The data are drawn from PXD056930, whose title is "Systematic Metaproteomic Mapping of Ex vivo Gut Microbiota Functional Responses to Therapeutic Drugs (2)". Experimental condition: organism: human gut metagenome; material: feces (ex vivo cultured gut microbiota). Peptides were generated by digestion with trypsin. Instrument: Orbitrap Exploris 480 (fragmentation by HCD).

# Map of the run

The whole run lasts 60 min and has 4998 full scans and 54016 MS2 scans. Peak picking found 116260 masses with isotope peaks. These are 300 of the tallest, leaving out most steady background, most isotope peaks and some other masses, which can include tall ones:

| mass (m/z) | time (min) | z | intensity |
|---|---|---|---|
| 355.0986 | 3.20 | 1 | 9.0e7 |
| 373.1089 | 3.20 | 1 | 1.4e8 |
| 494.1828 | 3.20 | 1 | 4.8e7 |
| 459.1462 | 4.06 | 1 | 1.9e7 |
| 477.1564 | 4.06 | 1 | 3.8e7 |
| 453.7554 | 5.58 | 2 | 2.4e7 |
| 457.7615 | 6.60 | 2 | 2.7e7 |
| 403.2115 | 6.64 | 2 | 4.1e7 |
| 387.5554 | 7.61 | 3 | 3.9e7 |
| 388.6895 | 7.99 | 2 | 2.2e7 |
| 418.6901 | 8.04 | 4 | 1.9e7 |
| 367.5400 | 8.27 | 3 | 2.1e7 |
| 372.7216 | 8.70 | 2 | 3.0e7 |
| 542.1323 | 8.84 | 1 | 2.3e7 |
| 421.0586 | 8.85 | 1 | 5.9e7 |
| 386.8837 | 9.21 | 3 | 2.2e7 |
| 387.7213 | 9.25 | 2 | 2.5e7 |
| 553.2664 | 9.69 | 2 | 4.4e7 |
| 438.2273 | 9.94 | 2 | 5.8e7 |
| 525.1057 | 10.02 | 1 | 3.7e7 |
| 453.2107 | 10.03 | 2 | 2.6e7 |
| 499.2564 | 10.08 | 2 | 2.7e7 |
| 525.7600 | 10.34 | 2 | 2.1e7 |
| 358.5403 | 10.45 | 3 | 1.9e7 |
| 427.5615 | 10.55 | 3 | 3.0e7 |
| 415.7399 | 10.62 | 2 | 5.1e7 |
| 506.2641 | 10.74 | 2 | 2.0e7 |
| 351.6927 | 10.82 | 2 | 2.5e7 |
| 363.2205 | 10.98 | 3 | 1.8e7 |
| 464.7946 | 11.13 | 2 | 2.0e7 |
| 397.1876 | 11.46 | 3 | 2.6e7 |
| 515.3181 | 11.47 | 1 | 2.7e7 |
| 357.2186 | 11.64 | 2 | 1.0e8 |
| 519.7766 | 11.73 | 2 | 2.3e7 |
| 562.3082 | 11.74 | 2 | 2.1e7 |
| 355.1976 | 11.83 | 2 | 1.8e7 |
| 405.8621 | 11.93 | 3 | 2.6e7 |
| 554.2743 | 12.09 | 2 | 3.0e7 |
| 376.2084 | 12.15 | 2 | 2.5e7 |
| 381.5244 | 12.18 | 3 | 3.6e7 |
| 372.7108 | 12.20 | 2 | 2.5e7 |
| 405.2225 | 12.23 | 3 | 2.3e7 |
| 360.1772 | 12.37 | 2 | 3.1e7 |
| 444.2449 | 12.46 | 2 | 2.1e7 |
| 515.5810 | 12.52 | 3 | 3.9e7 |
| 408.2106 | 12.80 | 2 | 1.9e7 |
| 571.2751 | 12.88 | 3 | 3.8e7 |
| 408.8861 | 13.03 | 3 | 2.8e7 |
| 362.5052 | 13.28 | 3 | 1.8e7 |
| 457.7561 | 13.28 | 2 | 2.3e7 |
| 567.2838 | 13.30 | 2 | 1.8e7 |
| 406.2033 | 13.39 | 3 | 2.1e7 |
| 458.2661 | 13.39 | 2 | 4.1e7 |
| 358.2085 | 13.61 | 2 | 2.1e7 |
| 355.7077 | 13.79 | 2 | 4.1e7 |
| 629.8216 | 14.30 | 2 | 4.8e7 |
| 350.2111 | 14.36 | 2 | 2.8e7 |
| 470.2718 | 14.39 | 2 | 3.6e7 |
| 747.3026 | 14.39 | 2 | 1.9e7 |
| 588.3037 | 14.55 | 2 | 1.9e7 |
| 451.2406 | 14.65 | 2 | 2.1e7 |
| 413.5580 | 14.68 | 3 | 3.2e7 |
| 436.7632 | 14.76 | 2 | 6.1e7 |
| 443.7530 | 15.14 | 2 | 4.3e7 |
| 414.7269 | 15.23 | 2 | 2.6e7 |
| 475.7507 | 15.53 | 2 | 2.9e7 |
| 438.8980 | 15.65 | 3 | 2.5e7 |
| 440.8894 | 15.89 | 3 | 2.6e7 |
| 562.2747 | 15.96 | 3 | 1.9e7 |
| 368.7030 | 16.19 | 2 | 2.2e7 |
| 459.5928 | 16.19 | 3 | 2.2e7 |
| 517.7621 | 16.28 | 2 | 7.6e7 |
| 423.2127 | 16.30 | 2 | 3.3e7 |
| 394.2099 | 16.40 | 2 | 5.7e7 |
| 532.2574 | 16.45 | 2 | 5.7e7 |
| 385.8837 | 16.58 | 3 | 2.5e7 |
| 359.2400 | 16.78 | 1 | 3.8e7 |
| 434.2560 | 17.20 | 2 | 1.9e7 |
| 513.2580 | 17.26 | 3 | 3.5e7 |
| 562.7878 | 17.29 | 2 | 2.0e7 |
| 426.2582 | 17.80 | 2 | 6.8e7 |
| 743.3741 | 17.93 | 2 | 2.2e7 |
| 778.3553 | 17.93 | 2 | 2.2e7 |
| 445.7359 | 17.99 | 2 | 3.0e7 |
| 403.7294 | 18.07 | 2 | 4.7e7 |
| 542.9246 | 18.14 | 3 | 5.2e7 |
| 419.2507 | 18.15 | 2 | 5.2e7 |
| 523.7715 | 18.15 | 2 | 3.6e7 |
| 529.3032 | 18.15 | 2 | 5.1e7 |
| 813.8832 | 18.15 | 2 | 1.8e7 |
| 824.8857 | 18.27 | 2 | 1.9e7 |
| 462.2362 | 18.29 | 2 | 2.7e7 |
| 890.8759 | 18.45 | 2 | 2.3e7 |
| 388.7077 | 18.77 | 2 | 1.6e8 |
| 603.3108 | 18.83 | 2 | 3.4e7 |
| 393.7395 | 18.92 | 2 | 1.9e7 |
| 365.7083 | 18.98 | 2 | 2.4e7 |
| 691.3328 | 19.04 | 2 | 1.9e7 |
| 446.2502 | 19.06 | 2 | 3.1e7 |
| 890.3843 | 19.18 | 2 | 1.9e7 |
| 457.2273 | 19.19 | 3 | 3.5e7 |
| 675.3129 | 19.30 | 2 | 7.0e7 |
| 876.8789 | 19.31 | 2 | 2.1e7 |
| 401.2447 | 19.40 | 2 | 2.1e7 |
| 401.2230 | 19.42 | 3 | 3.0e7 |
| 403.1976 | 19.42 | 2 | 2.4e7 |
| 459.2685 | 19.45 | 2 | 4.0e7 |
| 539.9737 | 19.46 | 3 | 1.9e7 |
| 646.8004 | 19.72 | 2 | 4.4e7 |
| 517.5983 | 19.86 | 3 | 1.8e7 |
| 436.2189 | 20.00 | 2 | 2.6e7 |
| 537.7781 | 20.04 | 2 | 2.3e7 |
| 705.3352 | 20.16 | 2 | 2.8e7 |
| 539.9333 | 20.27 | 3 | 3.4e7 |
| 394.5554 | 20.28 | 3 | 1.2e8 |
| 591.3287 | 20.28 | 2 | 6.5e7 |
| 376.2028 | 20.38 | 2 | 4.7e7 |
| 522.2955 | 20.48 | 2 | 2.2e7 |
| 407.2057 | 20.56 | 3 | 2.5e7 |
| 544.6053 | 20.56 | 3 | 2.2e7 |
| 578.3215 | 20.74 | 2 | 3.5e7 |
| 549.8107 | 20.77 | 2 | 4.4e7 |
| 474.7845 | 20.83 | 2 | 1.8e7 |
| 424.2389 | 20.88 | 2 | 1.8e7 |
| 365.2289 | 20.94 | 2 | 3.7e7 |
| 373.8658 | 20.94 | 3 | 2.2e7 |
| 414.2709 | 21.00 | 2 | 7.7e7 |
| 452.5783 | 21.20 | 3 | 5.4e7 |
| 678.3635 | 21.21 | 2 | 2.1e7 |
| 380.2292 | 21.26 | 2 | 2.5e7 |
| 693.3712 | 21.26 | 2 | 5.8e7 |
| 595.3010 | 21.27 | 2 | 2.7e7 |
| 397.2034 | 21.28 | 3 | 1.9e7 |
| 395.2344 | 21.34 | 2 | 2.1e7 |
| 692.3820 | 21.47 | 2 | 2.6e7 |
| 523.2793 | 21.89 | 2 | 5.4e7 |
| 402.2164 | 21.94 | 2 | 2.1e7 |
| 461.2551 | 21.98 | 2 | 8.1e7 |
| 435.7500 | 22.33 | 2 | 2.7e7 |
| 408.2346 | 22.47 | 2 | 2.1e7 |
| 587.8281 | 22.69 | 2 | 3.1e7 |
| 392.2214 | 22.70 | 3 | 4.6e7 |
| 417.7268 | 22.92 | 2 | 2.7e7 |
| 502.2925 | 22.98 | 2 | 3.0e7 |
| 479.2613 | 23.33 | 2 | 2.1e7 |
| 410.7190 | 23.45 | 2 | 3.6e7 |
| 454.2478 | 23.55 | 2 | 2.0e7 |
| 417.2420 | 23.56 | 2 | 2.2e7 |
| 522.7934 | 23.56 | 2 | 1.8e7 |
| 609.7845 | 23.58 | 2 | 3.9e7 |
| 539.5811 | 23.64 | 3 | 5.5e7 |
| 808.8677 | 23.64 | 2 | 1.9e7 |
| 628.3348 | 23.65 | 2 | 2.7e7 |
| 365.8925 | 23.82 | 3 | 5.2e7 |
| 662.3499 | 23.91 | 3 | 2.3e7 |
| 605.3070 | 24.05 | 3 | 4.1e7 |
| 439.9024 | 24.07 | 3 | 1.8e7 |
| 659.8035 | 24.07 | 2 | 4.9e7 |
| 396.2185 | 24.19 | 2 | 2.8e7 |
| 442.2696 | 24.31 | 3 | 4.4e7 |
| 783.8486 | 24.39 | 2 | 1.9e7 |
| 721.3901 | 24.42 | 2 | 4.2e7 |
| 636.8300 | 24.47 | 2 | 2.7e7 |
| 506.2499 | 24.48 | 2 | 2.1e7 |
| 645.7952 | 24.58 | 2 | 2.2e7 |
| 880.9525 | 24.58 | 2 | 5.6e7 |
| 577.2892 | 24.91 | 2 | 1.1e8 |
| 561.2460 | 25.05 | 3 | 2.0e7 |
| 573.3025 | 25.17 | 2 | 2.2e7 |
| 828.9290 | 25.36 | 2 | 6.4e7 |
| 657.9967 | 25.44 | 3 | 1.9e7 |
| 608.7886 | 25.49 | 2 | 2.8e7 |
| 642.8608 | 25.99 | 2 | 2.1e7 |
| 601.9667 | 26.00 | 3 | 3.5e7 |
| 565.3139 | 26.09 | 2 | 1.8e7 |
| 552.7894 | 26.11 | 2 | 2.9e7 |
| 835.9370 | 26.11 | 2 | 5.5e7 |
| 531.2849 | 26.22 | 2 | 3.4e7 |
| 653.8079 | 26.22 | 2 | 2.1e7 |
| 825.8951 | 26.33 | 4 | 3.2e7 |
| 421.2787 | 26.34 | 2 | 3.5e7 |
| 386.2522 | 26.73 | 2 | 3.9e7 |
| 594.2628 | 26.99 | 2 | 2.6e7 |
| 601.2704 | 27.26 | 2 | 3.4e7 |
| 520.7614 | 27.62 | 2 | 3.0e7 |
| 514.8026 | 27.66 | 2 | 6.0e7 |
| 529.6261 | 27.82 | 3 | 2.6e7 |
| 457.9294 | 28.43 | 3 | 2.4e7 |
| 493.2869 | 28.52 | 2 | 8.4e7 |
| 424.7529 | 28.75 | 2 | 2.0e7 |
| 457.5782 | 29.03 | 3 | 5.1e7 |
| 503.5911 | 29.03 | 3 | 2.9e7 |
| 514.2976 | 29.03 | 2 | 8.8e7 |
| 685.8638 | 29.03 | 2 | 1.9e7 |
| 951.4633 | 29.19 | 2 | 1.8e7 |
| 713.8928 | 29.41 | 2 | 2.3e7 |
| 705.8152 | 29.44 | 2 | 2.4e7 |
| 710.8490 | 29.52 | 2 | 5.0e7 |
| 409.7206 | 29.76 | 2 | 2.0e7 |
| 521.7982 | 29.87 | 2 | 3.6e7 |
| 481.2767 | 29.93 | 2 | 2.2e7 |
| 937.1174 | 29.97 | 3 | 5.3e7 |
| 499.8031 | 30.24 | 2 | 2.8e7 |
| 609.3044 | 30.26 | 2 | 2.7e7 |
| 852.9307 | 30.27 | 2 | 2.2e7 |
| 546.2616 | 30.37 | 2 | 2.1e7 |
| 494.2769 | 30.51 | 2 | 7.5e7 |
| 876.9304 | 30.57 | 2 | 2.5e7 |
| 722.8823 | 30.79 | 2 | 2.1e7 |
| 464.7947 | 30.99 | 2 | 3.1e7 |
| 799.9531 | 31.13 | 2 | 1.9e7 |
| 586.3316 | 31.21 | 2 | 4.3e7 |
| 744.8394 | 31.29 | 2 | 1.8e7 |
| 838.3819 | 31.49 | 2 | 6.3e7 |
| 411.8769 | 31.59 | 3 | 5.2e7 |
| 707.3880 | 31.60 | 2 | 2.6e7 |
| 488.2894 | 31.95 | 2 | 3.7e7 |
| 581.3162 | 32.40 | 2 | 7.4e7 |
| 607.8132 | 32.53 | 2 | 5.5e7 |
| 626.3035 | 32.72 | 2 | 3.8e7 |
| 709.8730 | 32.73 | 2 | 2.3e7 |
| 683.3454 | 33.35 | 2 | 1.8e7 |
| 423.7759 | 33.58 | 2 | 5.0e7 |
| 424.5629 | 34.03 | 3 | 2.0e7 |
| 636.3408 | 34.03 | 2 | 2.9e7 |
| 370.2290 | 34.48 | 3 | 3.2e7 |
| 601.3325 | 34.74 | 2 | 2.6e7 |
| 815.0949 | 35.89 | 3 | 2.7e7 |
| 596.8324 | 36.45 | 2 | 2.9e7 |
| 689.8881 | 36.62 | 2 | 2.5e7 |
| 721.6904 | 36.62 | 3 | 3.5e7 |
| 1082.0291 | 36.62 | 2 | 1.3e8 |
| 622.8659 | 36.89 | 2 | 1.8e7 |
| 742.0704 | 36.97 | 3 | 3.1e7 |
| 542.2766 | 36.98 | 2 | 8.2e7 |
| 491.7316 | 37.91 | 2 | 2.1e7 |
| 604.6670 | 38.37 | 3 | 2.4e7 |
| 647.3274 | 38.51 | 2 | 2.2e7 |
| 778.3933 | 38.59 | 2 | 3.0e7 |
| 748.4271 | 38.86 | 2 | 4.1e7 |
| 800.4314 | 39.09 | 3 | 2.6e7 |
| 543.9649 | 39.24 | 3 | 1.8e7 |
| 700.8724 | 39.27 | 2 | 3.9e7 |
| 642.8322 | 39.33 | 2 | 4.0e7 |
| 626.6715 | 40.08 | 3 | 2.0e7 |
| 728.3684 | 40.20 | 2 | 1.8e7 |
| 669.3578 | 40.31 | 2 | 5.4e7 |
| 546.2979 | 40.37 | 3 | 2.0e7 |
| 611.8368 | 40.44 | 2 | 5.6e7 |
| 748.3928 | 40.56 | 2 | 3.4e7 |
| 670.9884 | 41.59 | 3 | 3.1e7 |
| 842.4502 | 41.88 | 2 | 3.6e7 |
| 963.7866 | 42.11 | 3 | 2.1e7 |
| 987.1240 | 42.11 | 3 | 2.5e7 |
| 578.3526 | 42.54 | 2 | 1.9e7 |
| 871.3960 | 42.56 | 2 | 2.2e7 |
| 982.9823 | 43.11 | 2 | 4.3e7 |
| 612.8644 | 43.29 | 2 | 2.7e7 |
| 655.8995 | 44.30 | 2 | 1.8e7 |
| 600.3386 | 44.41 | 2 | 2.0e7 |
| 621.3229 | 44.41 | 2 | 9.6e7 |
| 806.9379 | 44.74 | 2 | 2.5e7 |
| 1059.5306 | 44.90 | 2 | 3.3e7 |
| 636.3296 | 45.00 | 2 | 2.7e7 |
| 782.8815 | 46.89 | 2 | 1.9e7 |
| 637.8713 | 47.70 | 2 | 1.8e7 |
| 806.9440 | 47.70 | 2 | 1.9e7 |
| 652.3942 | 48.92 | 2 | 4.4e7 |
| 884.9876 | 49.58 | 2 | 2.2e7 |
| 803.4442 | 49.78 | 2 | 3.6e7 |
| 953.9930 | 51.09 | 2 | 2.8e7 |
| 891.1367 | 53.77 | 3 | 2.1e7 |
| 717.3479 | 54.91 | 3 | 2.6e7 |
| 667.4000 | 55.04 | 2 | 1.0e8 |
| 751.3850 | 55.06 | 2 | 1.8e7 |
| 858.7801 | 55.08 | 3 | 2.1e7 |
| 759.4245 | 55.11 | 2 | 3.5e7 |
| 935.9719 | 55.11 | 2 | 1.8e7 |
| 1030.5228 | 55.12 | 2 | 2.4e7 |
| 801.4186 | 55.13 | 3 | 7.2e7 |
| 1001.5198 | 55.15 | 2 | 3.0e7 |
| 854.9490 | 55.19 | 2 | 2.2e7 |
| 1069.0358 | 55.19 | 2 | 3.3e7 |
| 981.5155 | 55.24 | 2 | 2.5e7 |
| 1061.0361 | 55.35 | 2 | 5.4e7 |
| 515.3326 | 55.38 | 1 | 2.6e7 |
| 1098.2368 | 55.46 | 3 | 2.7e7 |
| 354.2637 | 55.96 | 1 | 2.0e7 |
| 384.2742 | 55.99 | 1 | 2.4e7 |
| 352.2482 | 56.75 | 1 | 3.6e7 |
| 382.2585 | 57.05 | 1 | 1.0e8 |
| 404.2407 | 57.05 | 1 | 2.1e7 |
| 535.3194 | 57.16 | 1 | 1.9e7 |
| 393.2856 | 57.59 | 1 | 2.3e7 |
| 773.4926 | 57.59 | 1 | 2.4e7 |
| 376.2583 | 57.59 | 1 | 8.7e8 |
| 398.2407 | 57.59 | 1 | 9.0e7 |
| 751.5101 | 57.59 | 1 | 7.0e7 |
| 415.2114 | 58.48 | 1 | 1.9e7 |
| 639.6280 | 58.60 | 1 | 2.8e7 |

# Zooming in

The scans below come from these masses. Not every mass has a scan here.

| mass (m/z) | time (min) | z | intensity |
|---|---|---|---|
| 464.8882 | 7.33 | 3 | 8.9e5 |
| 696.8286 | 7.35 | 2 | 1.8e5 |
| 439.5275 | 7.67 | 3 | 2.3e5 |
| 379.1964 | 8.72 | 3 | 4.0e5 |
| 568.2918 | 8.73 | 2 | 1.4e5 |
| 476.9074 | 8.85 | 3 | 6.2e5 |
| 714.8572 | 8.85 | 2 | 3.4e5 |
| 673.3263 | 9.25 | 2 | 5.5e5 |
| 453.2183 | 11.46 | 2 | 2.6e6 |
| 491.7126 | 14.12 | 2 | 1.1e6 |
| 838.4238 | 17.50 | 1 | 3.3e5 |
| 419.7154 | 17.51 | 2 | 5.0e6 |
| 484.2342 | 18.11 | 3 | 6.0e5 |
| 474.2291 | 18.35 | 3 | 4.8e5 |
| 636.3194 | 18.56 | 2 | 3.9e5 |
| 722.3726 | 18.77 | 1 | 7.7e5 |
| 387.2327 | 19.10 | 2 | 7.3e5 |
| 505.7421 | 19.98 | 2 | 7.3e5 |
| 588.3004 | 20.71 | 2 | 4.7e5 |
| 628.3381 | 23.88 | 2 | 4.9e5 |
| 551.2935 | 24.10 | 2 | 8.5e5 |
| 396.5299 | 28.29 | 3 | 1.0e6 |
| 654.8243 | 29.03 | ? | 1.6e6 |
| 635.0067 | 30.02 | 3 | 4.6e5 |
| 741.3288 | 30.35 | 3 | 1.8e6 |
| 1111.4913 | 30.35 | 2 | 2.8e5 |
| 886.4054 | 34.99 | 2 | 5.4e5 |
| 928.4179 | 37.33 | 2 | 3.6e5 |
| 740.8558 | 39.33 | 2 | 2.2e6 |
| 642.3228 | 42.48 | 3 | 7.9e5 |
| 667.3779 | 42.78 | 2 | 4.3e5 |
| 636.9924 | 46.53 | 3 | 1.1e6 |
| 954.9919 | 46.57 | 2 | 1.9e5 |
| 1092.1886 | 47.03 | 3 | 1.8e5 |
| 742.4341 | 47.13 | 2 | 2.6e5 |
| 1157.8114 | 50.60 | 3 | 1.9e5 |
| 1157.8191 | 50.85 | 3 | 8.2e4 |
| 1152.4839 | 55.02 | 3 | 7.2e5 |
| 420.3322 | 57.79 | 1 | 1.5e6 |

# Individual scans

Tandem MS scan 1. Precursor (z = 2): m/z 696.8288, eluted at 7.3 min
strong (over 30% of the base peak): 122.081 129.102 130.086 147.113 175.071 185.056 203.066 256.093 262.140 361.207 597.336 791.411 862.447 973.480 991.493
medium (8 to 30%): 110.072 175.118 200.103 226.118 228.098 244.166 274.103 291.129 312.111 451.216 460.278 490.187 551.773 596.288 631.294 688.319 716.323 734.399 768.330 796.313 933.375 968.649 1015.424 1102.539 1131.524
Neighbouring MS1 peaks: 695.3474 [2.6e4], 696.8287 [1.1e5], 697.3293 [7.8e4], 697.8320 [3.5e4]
Interpretation: DSAQEAGHHVVDK [99%]
Peak annotations:
  147.11 y1 +K
  262.14 y2 +D
  361.21 y3 +V
  460.28 y4 +V
  597.34 y5 +H
  734.40 y6 +H
  791.41 y7 +G
  862.45 y8 +A
  991.49 y9 +E
  203.07 b2 +DS
  274.10 b3 +A
  796.31 b8
  933.38 b9 +H
  1131.52 b11 +VV
  129.10 y1-H2O
  130.09 y1-NH3
  973.48 y9-H2O
  1102.54 y10-NH3
  551.77 y10-NH3++
  185.06 b2-H2O
  256.09 b3-H2O
  1015.42 b10-NH3
  175.07 a2
  768.33 a8
  688.32 parent-NH3++
  200.10 int(AQ)
  110.07 imm H

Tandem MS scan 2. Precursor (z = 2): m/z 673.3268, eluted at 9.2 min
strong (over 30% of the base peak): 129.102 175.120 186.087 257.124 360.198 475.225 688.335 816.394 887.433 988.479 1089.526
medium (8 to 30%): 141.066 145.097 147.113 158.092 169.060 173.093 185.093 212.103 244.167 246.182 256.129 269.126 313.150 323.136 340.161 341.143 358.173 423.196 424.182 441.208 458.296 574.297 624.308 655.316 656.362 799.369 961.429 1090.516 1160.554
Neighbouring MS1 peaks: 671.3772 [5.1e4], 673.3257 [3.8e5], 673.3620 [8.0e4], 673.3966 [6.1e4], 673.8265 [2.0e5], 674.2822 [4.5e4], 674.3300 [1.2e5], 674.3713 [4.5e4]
Interpretation: ANATTAQNVDNAR [99%]
Peak annotations:
  175.12 y1 +R
  360.20 y3 +NA
  475.23 y4 +D
  574.30 y5 +V
  688.34 y6 +N
  816.39 y7 +Q
  887.43 y8 +A
  988.48 y9 +T
  1089.53 y10 +T
  1160.55 y11 +A
  186.09 b2 +AN
  257.12 b3 +A
  358.17 b4 +T
  799.37 y7-NH3
  169.06 b2-NH3
  340.16 b4-H2O
  341.14 b4-NH3
  441.21 b5-H2O
  158.09 a2
  145.10 int(AT-CO)
  173.09 int(AT)

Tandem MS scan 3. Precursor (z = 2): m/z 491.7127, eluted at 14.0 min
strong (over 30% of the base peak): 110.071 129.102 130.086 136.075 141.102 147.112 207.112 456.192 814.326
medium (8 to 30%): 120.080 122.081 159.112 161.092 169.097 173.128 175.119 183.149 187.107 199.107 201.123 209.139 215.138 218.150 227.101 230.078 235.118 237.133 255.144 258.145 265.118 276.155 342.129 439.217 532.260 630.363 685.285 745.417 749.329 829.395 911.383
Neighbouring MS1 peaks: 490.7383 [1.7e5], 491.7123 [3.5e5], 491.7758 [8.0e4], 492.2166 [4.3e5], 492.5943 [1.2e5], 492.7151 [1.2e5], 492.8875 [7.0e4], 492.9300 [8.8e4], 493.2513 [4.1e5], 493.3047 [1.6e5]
Interpretation: APEDMYEK [99%]
Peak annotations:
  147.11 y1 +K
  276.16 y2 +E
  439.22 y3 +Y
  685.29 y5 +DM
  814.33 y6 +E
  911.38 y7 +P
  456.19 y7++
  169.10 b2 +AP
  129.10 y1-H2O
  130.09 y1-NH3
  258.15 y2-H2O
  141.10 a2
  199.11 int(PE-CO)
  227.10 int(PE)
  342.13 int(PED)
  136.08 imm Y

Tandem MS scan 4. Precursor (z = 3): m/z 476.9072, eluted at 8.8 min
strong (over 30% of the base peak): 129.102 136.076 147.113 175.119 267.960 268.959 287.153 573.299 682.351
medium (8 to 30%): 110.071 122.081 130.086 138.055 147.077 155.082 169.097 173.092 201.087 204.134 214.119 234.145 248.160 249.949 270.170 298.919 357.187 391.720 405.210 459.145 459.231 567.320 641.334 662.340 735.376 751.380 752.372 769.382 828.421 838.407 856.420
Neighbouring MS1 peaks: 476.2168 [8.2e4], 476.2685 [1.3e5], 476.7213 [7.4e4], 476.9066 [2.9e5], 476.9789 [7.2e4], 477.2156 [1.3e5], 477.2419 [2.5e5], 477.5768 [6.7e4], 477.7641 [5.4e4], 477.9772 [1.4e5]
Interpretation: AERPIDSSPAGNSK [99%]
Peak annotations:
  147.11 y1 +K
  234.15 y2 +S
  405.21 y4 +GN
  573.30 y6 +PA
  287.15 y6++
  201.09 b2 +AE
  357.19 b3 +R
  567.32 b5 +PI
  682.35 b6 +D
  769.38 b7 +S
  856.42 b8 +S
  129.10 y1-H2O
  130.09 y1-NH3
  751.38 b7-H2O
  838.41 b8-H2O
  173.09 a2
  828.42 a8
  169.10 int(PA)

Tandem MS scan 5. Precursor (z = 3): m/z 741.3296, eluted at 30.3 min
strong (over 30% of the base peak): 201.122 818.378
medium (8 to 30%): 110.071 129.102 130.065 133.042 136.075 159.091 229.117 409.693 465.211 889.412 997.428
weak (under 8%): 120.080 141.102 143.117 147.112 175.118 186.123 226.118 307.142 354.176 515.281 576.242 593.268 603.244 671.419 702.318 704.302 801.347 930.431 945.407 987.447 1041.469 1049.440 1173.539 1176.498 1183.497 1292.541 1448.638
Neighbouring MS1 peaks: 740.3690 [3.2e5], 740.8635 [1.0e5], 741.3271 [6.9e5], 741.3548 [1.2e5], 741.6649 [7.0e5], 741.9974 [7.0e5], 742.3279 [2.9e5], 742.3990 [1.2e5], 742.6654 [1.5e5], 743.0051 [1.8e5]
Interpretation: DISGYTHGVGWC[Carbamidomethyl]APQQGTC[Carbamidomethyl]K [99%]
Peak annotations:
  147.11 y1 +K
  307.14 y2 +C[Carbamidomethyl]
  465.21 y4 +GT
  593.27 y5 +Q
  818.38 y7 +PQ
  409.69 y7++
  889.41 y8 +A
  1049.44 y9 +C[Carbamidomethyl]
  1292.54 y11 +GW
  1448.64 y13 +GV
  997.43 y18++
  229.12 b2 +DI
  930.43 b9
  987.45 b10 +G
  129.10 y1-H2O
  576.24 y5-NH3
  704.30 y6-NH3
  801.35 y7-NH3
  945.41 y17-NH3++
  201.12 a2
  226.12 int(PQ)
  354.18 int(PQQ)
  110.07 imm H
  133.04 imm C(cam)
  136.08 imm Y
  159.09 imm W

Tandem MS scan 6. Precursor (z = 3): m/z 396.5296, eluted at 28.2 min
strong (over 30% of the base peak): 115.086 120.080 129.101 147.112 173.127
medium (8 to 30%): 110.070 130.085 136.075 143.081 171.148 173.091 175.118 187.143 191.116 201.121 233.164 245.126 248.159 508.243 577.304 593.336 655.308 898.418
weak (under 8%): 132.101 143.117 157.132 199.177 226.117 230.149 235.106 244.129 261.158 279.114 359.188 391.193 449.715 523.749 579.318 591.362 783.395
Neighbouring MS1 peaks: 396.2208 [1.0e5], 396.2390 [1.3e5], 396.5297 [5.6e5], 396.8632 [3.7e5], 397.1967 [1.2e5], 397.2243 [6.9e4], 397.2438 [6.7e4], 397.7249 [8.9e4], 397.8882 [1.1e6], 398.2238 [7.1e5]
Interpretation: AAFDKFMETK [99%]
Peak annotations:
  147.11 y1 +K
  248.16 y2 +T
  508.24 y4 +ME
  655.31 y5 +F
  783.40 y6 +K
  898.42 y7 +D
  449.72 y7++
  143.08 b2 +AA
  129.10 y1-H2O
  130.09 y1-NH3
  230.15 y2-H2O
  359.19 y3-H2O
  115.09 a2
  244.13 int(DK)
  279.11 int(FM)
  391.19 int(FDK)
  120.08 imm F

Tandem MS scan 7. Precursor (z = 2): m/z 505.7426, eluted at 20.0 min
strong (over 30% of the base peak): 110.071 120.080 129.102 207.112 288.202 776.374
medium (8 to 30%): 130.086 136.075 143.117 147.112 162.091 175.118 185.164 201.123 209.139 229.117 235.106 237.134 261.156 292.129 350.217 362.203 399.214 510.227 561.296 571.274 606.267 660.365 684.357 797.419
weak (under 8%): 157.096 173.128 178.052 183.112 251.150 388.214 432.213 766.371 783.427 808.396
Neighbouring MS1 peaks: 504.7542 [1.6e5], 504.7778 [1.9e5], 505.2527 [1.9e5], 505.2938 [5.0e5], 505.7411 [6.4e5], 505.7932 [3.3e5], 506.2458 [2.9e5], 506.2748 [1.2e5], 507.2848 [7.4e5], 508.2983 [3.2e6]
Interpretation: SFGIDETNK [99%]
Peak annotations:
  147.11 y1 +K
  261.16 y2 +N
  362.20 y3 +T
  606.27 y5 +DE
  776.37 y7 +GI
  235.11 b2 +SF
  292.13 b3 +G
  129.10 y1-H2O
  130.09 y1-NH3
  207.11 a2
  120.08 imm F

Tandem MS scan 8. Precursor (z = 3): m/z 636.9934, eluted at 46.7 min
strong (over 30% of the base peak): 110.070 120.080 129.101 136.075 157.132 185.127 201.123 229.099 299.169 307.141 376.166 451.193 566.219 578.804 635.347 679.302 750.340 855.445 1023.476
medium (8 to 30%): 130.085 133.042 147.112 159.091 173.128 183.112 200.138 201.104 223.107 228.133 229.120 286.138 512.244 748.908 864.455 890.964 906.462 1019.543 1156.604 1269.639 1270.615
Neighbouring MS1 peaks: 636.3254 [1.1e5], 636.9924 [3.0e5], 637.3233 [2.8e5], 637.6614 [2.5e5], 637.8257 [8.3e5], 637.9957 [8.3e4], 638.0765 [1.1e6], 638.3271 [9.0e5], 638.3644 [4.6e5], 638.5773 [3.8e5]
Interpretation: ALNLPMFVPDELHQER [90%]
Peak annotations:
  1023.48 y8
  512.24 y8++
  185.13 b2 +AL
  299.17 b3 +N
  157.13 a2
  376.17 int(PMF)
  110.07 imm H
  120.08 imm F
Apparently also in the isolation window: LDGLAEHGIIHLINSGSAALDGSC[Carbamidomethyl]K (4+, m/z 637.83): y1 147.11, b3 286.14, y2 307.14, y4 451.19, y5 566.22, y6 679.30, y7 750.34, b9 906.46, b10 1019.54, b11 1156.60

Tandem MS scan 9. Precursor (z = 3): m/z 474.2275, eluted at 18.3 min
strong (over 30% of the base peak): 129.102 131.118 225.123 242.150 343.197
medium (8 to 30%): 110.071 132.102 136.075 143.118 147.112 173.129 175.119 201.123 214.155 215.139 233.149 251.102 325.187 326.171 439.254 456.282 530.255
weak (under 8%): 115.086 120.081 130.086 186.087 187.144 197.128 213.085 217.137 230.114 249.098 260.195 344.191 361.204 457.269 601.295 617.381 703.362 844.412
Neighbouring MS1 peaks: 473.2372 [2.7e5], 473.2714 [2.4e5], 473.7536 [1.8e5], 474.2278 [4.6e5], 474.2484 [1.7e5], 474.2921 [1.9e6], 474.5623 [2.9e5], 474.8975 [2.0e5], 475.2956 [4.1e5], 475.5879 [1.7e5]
Interpretation: DYANIDKAPEER [80%]
Peak annotations:
  175.12 y1 +R
  530.26 y4 +PEE
  601.30 y5 +A
  844.41 y7 +DK
  251.10 a2
  136.08 imm Y

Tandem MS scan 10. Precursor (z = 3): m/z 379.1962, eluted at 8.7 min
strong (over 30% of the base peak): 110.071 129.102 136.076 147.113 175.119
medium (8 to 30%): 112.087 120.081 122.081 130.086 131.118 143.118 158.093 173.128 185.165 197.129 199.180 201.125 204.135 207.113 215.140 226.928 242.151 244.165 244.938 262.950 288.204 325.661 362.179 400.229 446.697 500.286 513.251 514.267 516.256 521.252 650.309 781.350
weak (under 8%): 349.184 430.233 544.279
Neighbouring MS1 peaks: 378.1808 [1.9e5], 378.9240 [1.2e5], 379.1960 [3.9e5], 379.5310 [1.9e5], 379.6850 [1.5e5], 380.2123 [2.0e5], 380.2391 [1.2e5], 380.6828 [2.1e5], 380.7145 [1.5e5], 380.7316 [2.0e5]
Interpretation: ILQMHSNHR [98%]
Peak annotations:
  175.12 y1 +R
  513.25 y4 +SNH
  650.31 y5 +H
  325.66 y5++
  781.35 y6 +M
  158.09 y1-NH3
  446.70 y7-NH3++
  199.18 a2
  110.07 imm H
  112.09 imm R-NH3

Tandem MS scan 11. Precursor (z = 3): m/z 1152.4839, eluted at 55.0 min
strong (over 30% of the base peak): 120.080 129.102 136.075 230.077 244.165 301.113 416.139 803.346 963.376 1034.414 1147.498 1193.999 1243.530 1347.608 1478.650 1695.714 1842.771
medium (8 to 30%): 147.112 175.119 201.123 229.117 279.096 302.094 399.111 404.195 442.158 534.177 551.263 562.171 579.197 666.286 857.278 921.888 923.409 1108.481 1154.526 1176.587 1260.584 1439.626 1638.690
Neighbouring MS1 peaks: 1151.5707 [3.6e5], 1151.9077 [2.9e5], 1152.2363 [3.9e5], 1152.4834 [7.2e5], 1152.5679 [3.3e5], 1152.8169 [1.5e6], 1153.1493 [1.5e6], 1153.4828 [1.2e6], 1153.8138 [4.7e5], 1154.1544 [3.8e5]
Interpretation: NDADYYDIVGDESGVFGC[Carbamidomethyl]MSLLAC[Carbamidomethyl]HDFC[Carbamidomethyl]PK [99%]
Peak annotations:
  147.11 y1 +K
  244.17 y2 +P
  404.20 y3 +C[Carbamidomethyl]
  551.26 y4 +F
  666.29 y5 +D
  803.35 y6 +H
  963.38 y7 +C[Carbamidomethyl]
  1034.41 y8 +A
  1147.50 y9 +L
  1260.58 y10 +L
  1347.61 y11 +S
  1478.65 y12 +M
  1638.69 y13 +C[Carbamidomethyl]
  1695.71 y14 +G
  1842.77 y15 +F
  921.89 y15++
  1194.00 y21++
  1243.53 y22++ +V
  230.08 b2 +ND
  301.11 b3 +A
  416.14 b4 +D
  579.20 b5 +Y
  129.10 y1-H2O
  399.11 b4-NH3
  562.17 b5-NH3
  201.12 int(SL)
  229.12 int(DI)
  279.10 int(DY)
  442.16 int(DYY)
  120.08 imm F
  136.08 imm Y

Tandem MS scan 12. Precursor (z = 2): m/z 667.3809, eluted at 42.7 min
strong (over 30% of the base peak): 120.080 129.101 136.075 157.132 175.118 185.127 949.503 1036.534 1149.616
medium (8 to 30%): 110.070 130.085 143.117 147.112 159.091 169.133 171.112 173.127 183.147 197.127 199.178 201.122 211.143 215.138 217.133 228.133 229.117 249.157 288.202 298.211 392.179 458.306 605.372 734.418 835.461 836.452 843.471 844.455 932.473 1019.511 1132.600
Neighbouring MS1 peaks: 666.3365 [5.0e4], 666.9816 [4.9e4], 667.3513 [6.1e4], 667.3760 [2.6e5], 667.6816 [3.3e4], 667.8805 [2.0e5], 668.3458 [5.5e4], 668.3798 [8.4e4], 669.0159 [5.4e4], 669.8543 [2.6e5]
Interpretation: AILSNTEFGILR [99%]
Peak annotations:
  175.12 y1 +R
  288.20 y2 +L
  458.31 y4 +GI
  605.37 y5 +F
  734.42 y6 +E
  835.46 y7 +T
  949.50 y8 +N
  1036.53 y9 +S
  1149.62 y10 +L
  185.13 b2 +AI
  298.21 b3 +L
  932.47 y8-NH3
  1019.51 y9-NH3
  1132.60 y10-NH3
  157.13 a2
  143.12 int(GI-CO)
  171.11 int(GI)
  173.13 int(LS-CO)
  201.12 int(LS)
  120.08 imm F

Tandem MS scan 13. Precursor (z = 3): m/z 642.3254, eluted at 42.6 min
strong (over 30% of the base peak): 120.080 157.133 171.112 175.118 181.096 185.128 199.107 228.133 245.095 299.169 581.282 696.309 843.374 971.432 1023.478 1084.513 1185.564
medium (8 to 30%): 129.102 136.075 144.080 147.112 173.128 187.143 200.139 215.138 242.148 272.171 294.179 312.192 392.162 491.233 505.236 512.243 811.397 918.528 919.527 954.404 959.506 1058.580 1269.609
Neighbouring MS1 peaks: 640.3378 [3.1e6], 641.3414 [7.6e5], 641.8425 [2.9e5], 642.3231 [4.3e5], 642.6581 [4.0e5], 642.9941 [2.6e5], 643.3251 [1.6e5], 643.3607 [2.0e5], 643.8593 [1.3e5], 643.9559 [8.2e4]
Relative to scan 8, this peptide measures about 16.00 Da heavier. The peaks in common include scan 8's b2, b3, y8 and y8++.
Interpretation: ALNLPM[Oxidation]FVPDELHQER [90%]
Peak annotations:
  175.12 y1 +R
  811.40 y6
  1023.48 y8 +PD
  512.24 y8++
  1269.61 y10 +FV
  185.13 b2 +AL
  299.17 b3 +N
  157.13 a2
  392.16 int(PM[Oxidation]F)
  491.23 int(PM[Oxidation]FV)
  120.08 imm F

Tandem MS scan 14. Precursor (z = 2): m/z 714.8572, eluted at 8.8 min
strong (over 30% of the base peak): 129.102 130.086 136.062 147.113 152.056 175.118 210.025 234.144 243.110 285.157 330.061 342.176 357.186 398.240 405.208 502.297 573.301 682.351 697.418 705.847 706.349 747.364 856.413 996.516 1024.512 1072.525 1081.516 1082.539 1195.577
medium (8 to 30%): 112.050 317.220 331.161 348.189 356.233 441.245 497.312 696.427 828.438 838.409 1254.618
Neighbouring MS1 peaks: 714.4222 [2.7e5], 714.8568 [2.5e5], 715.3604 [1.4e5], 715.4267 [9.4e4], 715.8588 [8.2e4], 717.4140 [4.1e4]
Same neutral mass as scan 4, in a different charge state and at about the same time. Recurring here: scan 4's b3, b6, b8, y1, y2, y4 and y6.
Interpretation: AERPIDSSPAGNSK [99%]
Peak annotations:
  147.11 y1 +K
  234.14 y2 +S
  348.19 y3 +N
  405.21 y4 +G
  573.30 y6 +PA
  747.36 y8 +SS
  1072.53 y11 +PID
  357.19 b3 +AER
  682.35 b6 +PID
  856.41 b8 +SS
  1024.51 b10 +PA
  1081.52 b11 +G
  1195.58 b12 +N
  129.10 y1-H2O
  130.09 y1-NH3
  331.16 y3-NH3
  838.41 b8-H2O
  705.85 parent-H2O++
  706.35 parent-NH3++
  243.11 int(AGN)

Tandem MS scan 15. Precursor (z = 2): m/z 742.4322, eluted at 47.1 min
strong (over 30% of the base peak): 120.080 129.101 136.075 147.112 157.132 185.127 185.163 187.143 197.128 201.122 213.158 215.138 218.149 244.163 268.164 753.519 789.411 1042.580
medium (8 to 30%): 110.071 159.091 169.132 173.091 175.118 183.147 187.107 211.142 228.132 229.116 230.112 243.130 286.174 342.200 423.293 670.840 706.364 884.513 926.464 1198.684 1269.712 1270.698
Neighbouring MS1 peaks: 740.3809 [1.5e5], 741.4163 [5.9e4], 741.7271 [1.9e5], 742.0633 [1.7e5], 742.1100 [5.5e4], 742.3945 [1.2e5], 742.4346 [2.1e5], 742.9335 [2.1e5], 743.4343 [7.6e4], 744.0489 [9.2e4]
Interpretation: ITAGC[Carbamidomethyl]EVPLLVLKA [90%]
Peak annotations:
  218.15 y2 +KA
  753.52 y7
  1198.68 y11
  1269.71 y12 +A
  215.14 b2 +IT
  286.17 b3 +A
  201.12 y2-NH3
  197.13 b2-H2O
  268.16 b3-H2O
  187.14 a2
  230.11 int(TAG)
  423.29 int(VPLL)

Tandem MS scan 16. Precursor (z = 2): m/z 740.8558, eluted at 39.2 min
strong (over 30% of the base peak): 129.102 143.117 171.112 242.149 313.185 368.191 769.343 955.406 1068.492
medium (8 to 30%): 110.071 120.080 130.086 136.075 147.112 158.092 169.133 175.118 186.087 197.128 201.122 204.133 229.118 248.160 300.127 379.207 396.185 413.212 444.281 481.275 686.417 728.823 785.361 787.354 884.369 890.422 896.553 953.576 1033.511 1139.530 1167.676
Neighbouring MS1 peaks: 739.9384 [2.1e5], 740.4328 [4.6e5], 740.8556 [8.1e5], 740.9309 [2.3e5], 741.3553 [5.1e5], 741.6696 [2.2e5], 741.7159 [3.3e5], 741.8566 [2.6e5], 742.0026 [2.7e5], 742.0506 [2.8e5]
Interpretation: LGGNAIADC[Carbamidomethyl]MVFGR [99%]
Peak annotations:
  175.12 y1 +R
  379.21 y3 +FG
  769.34 y6 +C[Carbamidomethyl]MV
  884.37 y7 +D
  955.41 y8 +A
  1068.49 y9 +I
  1139.53 y10 +A
  171.11 b2 +LG
  413.21 b5 +GNA
  158.09 y1-NH3
  396.19 b5-NH3
  143.12 a2
  186.09 int(NA)
  300.13 int(GGNA)
  120.08 imm F

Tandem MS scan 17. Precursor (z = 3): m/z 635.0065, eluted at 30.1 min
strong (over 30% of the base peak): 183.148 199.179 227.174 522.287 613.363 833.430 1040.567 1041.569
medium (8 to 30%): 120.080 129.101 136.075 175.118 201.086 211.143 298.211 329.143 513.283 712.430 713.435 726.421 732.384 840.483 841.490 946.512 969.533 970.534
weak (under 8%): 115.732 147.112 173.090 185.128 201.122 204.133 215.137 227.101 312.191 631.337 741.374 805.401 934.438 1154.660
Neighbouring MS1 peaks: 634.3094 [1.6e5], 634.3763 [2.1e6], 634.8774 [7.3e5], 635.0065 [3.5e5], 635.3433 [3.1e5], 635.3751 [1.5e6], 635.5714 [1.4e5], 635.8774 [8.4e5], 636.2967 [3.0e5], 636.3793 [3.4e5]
Interpretation: KVAELVDTLEGDEKTGAK [60%]
Peak annotations:
  147.11 y1 +K
  805.40 y8
  934.44 y9 +E
  129.10 y1-H2O
  201.12 y2-NH3
  211.14 b2-NH3
  312.19 b6-NH3++
Apparently also in the isolation window: IIAEQVPVIER (2+, m/z 633.87): y1 175.12, b2 227.17, b3 298.21, y5 613.36, y6 712.43, y8 969.53, y9 1040.57

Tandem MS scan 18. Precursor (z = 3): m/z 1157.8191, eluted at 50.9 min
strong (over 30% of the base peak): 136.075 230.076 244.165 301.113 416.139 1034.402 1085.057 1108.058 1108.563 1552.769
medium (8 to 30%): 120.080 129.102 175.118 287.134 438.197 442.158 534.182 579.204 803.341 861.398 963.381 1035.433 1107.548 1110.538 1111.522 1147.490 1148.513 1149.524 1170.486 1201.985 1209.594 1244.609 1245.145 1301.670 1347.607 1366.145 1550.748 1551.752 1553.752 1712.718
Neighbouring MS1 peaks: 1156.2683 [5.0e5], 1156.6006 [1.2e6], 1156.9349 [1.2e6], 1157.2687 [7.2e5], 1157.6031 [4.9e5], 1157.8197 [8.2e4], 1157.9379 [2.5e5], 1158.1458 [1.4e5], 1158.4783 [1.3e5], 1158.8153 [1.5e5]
Relative to scan 11, this peptide measures about 16.01 Da heavier. Shared peaks include that scan's b4, b5, y2, y6, y7, y8, y9 and y11. Moved by the same mass, divided by the ion's charge: scan 11's y21++ to 1201.99.
Interpretation: NDADYYDIVGDESGVFGC[Carbamidomethyl]M[Oxidation]SLLAC[Carbamidomethyl]HDFC[Carbamidomethyl]PK [90%]
Peak annotations:
  244.17 y2 +PK
  803.34 y6
  963.38 y7 +C[Carbamidomethyl]
  1034.40 y8 +A
  1147.49 y9 +L
  1347.61 y11 +SL
  1201.99 y21++
  230.08 b2 +ND
  301.11 b3 +A
  416.14 b4 +D
  579.20 b5 +Y
  129.10 y1-H2O
  442.16 int(DYY)
  120.08 imm F
  136.08 imm Y

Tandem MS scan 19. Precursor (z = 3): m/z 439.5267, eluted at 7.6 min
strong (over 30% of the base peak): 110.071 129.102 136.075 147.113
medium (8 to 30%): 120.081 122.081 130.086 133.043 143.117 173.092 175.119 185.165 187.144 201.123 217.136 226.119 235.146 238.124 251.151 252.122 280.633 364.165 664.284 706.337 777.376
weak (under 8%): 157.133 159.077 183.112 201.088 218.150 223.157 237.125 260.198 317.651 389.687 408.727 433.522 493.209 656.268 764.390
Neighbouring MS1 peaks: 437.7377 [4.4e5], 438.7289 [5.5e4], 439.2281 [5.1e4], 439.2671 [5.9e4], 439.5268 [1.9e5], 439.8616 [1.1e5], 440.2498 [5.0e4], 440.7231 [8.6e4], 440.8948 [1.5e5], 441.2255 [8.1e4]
Interpretation: HLDHGTYEGC[Carbamidomethyl]K [99%]
Peak annotations:
  147.11 y1 +K
  364.17 y3 +GC[Carbamidomethyl]
  493.21 y4 +E
  656.27 y5 +Y
  251.15 b2 +HL
  252.12 b4++ +DH
  280.63 b5++ +G
  129.10 y1-H2O
  130.09 y1-NH3
  223.16 a2
  433.52 parent-H2O+++
  159.08 int(GT)
  110.07 imm H
  133.04 imm C(cam)
  136.08 imm Y

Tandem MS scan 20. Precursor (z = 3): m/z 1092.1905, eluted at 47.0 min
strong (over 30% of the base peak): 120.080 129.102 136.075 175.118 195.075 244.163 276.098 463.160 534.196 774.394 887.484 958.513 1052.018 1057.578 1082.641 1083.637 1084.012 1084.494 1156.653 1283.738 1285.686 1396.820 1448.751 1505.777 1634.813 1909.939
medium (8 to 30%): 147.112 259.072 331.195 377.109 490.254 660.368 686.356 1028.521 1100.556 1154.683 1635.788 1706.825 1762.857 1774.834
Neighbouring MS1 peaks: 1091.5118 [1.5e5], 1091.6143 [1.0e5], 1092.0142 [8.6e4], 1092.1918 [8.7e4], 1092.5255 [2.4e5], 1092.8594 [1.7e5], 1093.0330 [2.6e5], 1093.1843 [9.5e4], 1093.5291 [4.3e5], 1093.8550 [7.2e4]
Interpretation: STFSEENGYELIFDDAQQKQENQLTAIR [60%]
Peak annotations:
  175.12 y1 +R
  120.08 imm F
  136.08 imm Y
Apparently also in the isolation window: QM[Oxidation]FGAEGYEVVAINDLTSPK (2+, m/z 1093.03): y1 147.11, y2 244.16, y3 331.20, y7 774.39, y8 887.48, y11 1156.65, y14 1505.78

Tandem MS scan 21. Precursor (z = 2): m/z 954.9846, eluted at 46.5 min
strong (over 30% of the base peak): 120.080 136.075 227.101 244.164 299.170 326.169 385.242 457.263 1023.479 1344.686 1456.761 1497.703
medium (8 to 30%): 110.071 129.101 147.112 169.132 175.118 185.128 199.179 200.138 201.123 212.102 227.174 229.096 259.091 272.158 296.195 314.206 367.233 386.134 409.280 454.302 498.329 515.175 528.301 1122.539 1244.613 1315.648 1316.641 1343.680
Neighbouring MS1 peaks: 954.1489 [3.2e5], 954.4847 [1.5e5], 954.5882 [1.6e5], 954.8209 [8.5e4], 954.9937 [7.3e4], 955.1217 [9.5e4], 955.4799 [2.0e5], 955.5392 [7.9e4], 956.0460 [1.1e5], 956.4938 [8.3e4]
The same neutral mass as scan 8, in a different charge state and at about the same time. The peaks in common include scan 8's b2, b3 and y8.
Interpretation: ALNLPMFVPDELHQER [90%]
Peak annotations:
  175.12 y1 +R
  1023.48 y8
  1122.54 y9 +V
  1497.70 y12 +PMF
  185.13 b2 +AL
  299.17 b3 +N
  110.07 imm H
  120.08 imm F

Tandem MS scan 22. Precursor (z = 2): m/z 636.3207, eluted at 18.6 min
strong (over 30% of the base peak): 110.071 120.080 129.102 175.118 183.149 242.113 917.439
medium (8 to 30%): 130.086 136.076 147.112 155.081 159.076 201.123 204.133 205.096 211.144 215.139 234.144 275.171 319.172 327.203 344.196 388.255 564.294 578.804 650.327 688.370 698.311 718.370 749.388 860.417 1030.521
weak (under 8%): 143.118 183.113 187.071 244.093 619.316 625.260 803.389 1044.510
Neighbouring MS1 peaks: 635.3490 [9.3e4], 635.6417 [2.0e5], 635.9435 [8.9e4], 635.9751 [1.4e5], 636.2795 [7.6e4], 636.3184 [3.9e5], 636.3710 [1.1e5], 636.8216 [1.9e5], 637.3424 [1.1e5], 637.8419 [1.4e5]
Interpretation: SGPLGGDQQIGSR [99%]
Peak annotations:
  175.12 y1 +R
  319.17 y3 +GS
  688.37 y6 +QQI
  803.39 y7 +D
  860.42 y8 +G
  917.44 y9 +G
  1030.52 y10 +L
  564.29 y11++ +P
  242.11 b3 +SGP

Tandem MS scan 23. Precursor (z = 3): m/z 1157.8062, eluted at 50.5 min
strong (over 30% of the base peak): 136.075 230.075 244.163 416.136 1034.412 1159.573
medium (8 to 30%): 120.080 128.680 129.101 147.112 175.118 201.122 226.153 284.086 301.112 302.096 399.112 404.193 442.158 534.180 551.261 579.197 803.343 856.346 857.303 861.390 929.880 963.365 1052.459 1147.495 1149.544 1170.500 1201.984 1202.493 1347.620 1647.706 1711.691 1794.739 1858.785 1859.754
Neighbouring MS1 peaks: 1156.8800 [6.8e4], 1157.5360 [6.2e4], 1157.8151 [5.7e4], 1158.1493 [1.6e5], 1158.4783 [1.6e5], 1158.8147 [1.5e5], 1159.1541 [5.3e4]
The same precursor as scan 18 and at about the same time. The peaks in common include that scan's b5, y2, y6, y7, y8, y9, y11 and y21++.
Interpretation: NDADYYDIVGDESGVFGC[Carbamidomethyl]M[Oxidation]SLLAC[Carbamidomethyl]HDFC[Carbamidomethyl]PK [90%]
Peak annotations:
  147.11 y1 +K
  244.16 y2 +P
  404.19 y3 +C[Carbamidomethyl]
  551.26 y4 +F
  803.34 y6 +HD
  963.37 y7 +C[Carbamidomethyl]
  1034.41 y8 +A
  1147.50 y9 +L
  1347.62 y11 +SL
  1711.69 y14 +GC[Carbamidomethyl]M[Oxidation]
  856.35 y14++
  1858.79 y15 +F
  929.88 y15++
  1201.98 y21++
  230.08 b2 +ND
  301.11 b3 +A
  416.14 b4 +D
  579.20 b5 +Y
  129.10 y1-H2O
  226.15 y2-H2O
  284.09 b3-NH3
  399.11 b4-NH3
  201.12 int(SL)
  302.10 int(DAD)
  442.16 int(DYY)
  120.08 imm F
  136.08 imm Y
  1202.49 y21++ 13C

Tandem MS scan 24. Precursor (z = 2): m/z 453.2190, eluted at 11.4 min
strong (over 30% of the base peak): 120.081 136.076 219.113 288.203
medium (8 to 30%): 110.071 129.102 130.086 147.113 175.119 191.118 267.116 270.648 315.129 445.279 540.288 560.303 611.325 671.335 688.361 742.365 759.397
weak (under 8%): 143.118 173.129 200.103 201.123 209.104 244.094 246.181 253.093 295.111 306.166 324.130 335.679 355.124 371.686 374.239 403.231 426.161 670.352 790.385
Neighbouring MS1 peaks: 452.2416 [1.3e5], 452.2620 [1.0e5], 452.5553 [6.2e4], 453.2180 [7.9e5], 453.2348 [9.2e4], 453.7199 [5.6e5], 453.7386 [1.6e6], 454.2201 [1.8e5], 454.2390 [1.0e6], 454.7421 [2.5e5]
Interpretation: YMAHDIR [99%]
Peak annotations:
  175.12 y1 +R
  288.20 y2 +I
  403.23 y3 +D
  540.29 y4 +H
  270.65 y4++
  611.33 y5 +A
  306.17 y5++
  742.37 y6 +M
  371.69 y6++
  295.11 b2 +YM
  267.12 a2
  324.13 int(AHD)
  110.07 imm H
  136.08 imm Y
Apparently also in the isolation window: FAQDAGAVK (2+, m/z 453.74): y1 147.11, b2 219.11, y2 246.18, y4 374.24, y5 445.28, y6 560.30, y7 688.36, y8 759.40

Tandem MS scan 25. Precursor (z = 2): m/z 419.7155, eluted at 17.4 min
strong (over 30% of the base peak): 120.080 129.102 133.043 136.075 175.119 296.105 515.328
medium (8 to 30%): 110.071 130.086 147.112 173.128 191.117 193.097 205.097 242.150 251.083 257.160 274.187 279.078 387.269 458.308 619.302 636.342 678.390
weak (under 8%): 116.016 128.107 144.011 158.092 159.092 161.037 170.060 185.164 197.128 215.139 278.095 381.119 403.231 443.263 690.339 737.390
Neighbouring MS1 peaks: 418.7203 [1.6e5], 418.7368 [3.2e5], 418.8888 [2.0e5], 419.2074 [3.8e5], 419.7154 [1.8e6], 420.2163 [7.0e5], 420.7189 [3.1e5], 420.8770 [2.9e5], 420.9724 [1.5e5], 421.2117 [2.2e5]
Interpretation: C[Carbamidomethyl]YGAIVR [99%]
Peak annotations:
  175.12 y1 +R
  274.19 y2 +V
  387.27 y3 +I
  458.31 y4 +A
  515.33 y5 +G
  678.39 y6 +Y
  381.12 b3 +C[Carbamidomethyl]YG
  158.09 y1-NH3
  257.16 y2-NH3
  133.04 a1
  296.11 a2
  242.15 int(GAI)
  136.08 imm Y

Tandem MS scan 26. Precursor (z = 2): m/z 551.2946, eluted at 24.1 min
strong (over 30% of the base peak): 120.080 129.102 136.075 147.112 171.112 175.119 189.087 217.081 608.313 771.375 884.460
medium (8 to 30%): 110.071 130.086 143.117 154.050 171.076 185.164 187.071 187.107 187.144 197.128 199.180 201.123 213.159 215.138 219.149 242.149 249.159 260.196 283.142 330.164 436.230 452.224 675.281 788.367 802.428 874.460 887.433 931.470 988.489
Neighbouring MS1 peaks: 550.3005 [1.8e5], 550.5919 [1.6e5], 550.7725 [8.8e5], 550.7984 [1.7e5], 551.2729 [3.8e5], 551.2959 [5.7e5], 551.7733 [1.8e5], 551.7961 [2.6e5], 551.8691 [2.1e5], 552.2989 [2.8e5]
Interpretation: LGEGDEIQIK [99%]
Peak annotations:
  147.11 y1 +K
  260.20 y2 +I
  802.43 y7
  931.47 y8 +E
  988.49 y9 +G
  171.11 b2 +LG
  129.10 y1-H2O
  130.09 y1-NH3
  143.12 a2

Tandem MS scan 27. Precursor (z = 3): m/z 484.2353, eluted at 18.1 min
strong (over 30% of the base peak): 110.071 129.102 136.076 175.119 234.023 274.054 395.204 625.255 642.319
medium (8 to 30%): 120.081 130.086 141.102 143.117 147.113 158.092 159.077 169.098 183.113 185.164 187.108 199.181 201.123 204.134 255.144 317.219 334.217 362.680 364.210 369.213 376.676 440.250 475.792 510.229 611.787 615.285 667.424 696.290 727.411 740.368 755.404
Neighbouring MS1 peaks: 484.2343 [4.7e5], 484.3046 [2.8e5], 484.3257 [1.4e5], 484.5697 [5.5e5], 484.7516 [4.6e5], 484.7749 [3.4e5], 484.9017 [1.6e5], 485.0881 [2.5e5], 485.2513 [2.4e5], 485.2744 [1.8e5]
Interpretation: IARDEGLADDGYR [99%]
Peak annotations:
  175.12 y1 +R
  395.20 y3 +GY
  510.23 y4 +D
  625.26 y5 +D
  696.29 y6 +A
  642.32 b6
  755.40 b7 +L
  158.09 y1-NH3
  727.41 a7
  136.08 imm Y

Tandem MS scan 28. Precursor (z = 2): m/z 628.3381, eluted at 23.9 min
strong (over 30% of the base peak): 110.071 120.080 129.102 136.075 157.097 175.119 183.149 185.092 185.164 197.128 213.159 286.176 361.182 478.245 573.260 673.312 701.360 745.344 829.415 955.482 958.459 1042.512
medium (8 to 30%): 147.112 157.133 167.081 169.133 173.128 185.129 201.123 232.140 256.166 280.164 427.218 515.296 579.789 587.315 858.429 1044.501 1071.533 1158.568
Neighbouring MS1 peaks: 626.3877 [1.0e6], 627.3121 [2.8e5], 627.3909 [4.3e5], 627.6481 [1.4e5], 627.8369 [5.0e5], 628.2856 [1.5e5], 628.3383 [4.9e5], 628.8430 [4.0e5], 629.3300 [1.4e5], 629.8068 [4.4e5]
Interpretation: VISPIDDTPAAR as its M+1 isotope [99%]
Peak annotations:
  175.12 y1 +R
  515.30 y5
  745.34 y7 +DD
  858.43 y8 +I
  955.48 y9 +P
  478.25 y9++
  1042.51 y10 +S
  213.16 b2 +VI
  185.16 a2

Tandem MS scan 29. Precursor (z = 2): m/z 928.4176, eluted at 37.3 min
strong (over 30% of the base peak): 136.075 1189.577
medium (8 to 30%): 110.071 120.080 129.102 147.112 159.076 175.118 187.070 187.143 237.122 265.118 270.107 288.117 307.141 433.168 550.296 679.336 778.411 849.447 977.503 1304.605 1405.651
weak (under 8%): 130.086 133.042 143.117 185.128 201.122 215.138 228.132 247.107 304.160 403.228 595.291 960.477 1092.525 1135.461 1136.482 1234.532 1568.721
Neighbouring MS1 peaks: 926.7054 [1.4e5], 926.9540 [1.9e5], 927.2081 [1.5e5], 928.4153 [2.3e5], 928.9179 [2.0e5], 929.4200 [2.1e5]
Interpretation: DATYTDPDQAVEFVER [99%]
Peak annotations:
  175.12 y1 +R
  304.16 y2 +E
  403.23 y3 +V
  550.30 y4 +F
  679.34 y5 +E
  778.41 y6 +V
  849.45 y7 +A
  977.50 y8 +Q
  1092.53 y9 +D
  1189.58 y10 +P
  595.29 y10++
  1304.61 y11 +D
  1405.65 y12 +T
  1568.72 y13 +Y
  187.07 b2 +DA
  288.12 b3 +T
  960.48 y8-NH3
  270.11 b3-H2O
  433.17 b4-H2O
  159.08 a2
  237.12 int(TY-CO)
  247.11 int(TY-H2O)
  265.12 int(TY)
  120.08 imm F
  136.08 imm Y

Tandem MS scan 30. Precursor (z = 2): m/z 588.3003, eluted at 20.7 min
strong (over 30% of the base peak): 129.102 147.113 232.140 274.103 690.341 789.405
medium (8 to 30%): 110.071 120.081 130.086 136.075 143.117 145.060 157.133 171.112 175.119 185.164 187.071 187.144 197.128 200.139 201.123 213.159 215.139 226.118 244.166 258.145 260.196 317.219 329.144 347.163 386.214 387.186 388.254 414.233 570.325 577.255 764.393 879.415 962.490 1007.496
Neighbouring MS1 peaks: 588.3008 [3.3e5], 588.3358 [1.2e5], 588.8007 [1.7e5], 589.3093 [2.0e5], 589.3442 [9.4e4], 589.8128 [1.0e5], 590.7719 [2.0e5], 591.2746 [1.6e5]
Interpretation: SGEIVITEN[Deamidated]GR [99%]
Peak annotations:
  175.12 y1 +R
  232.14 y2 +G
  347.16 y3 +N[Deamidated]
  577.26 y5 +TE
  690.34 y6 +I
  789.41 y7 +V
  145.06 b2 +SG
  274.10 b3 +E
  387.19 b4 +I

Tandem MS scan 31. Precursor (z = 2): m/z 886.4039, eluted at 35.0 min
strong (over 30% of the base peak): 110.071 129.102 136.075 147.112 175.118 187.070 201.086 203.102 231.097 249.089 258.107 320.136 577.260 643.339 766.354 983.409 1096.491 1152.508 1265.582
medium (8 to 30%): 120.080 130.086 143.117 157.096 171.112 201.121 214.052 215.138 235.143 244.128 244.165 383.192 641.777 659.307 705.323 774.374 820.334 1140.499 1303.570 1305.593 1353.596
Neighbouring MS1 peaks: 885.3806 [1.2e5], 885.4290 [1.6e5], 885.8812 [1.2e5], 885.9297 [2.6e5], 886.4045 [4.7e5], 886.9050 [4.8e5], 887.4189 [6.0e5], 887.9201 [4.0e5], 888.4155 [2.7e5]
Interpretation: M[Oxidation]KQTAEDYLGEAVTEA [90%]
Peak annotations:
  705.32 b6
  820.33 b7 +D
  983.41 b8 +Y
  1096.49 b9 +L
  577.26 b10++ +G
  641.78 b11++ +E
  1353.60 b12 +A
  201.09 y2-H2O
  258.11 int(GEA)
  136.08 imm Y

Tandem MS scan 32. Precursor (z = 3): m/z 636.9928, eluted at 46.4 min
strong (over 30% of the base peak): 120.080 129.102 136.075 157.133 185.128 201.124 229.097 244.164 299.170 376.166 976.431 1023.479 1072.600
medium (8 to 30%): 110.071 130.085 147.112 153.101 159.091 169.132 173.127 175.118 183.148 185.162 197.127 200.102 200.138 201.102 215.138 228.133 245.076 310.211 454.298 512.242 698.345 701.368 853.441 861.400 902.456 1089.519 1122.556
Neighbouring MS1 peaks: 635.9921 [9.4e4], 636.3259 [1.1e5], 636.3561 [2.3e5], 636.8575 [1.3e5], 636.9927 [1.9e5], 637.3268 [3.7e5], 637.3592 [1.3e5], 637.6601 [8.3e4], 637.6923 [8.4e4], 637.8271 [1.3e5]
Same precursor as scan 8 and at about the same time. Shared peaks include that scan's b2, b3, y8 and y8++.
Interpretation: ALNLPMFVPDELHQER [90%]
Peak annotations:
  175.12 y1 +R
  1023.48 y8
  512.24 y8++
  1122.56 y9 +V
  185.13 b2 +AL
  299.17 b3 +N
  157.13 a2
  376.17 int(PMF)
  110.07 imm H
  120.08 imm F

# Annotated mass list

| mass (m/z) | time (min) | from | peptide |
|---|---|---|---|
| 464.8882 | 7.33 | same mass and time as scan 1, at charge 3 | DSAQEAGHHVVDK |
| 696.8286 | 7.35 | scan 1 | DSAQEAGHHVVDK |
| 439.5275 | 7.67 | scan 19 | HLDHGTYEGC[Carbamidomethyl]K |
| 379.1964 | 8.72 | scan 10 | ILQMHSNHR |
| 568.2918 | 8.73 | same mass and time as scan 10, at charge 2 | ILQMHSNHR |
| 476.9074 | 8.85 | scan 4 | AERPIDSSPAGNSK |
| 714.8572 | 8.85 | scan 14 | AERPIDSSPAGNSK |
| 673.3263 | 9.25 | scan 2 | ANATTAQNVDNAR |
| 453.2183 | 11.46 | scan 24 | YMAHDIR |
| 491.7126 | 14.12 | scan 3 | APEDMYEK |
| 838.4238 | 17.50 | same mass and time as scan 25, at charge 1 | C[Carbamidomethyl]YGAIVR |
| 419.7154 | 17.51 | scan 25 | C[Carbamidomethyl]YGAIVR |
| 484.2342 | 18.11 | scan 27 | IARDEGLADDGYR |
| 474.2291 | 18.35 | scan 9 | DYANIDKAPEER (uncertain) |
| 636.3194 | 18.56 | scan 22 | SGPLGGDQQIGSR |
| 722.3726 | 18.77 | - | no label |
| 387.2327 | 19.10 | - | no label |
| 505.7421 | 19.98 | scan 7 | SFGIDETNK |
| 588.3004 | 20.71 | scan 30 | SGEIVITEN[Deamidated]GR |
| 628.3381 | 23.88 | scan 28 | VISPIDDTPAAR as its M+1 isotope |
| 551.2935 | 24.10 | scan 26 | LGEGDEIQIK |
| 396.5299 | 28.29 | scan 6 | AAFDKFMETK |
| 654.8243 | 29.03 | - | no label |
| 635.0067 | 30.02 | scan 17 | KVAELVDTLEGDEKTGAK (uncertain) |
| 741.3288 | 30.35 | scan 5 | DISGYTHGVGWC[Carbamidomethyl]APQQGTC[Carbamidomethyl]K |
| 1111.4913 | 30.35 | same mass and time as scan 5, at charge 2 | DISGYTHGVGWC[Carbamidomethyl]APQQGTC[Carbamidomethyl]K |
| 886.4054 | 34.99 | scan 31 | M[Oxidation]KQTAEDYLGEAVTEA |
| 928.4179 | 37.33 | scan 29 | DATYTDPDQAVEFVER |
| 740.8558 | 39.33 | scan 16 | LGGNAIADC[Carbamidomethyl]MVFGR |
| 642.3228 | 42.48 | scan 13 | ALNLPM[Oxidation]FVPDELHQER |
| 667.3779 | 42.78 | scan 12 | AILSNTEFGILR |
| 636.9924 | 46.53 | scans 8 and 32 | ALNLPMFVPDELHQER |
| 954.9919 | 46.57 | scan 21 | ALNLPMFVPDELHQER |
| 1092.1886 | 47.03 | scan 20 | STFSEENGYELIFDDAQQKQENQLTAIR (uncertain) |
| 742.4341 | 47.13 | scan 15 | ITAGC[Carbamidomethyl]EVPLLVLKA |
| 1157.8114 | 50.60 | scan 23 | NDADYYDIVGDESGVFGC[Carbamidomethyl]M[Oxidation]SLLAC[Carbamidomethyl]HDFC[Carbamidomethyl]PK |
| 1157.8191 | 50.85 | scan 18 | NDADYYDIVGDESGVFGC[Carbamidomethyl]M[Oxidation]SLLAC[Carbamidomethyl]HDFC[Carbamidomethyl]PK |
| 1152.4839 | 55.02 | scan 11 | NDADYYDIVGDESGVFGC[Carbamidomethyl]MSLLAC[Carbamidomethyl]HDFC[Carbamidomethyl]PK |
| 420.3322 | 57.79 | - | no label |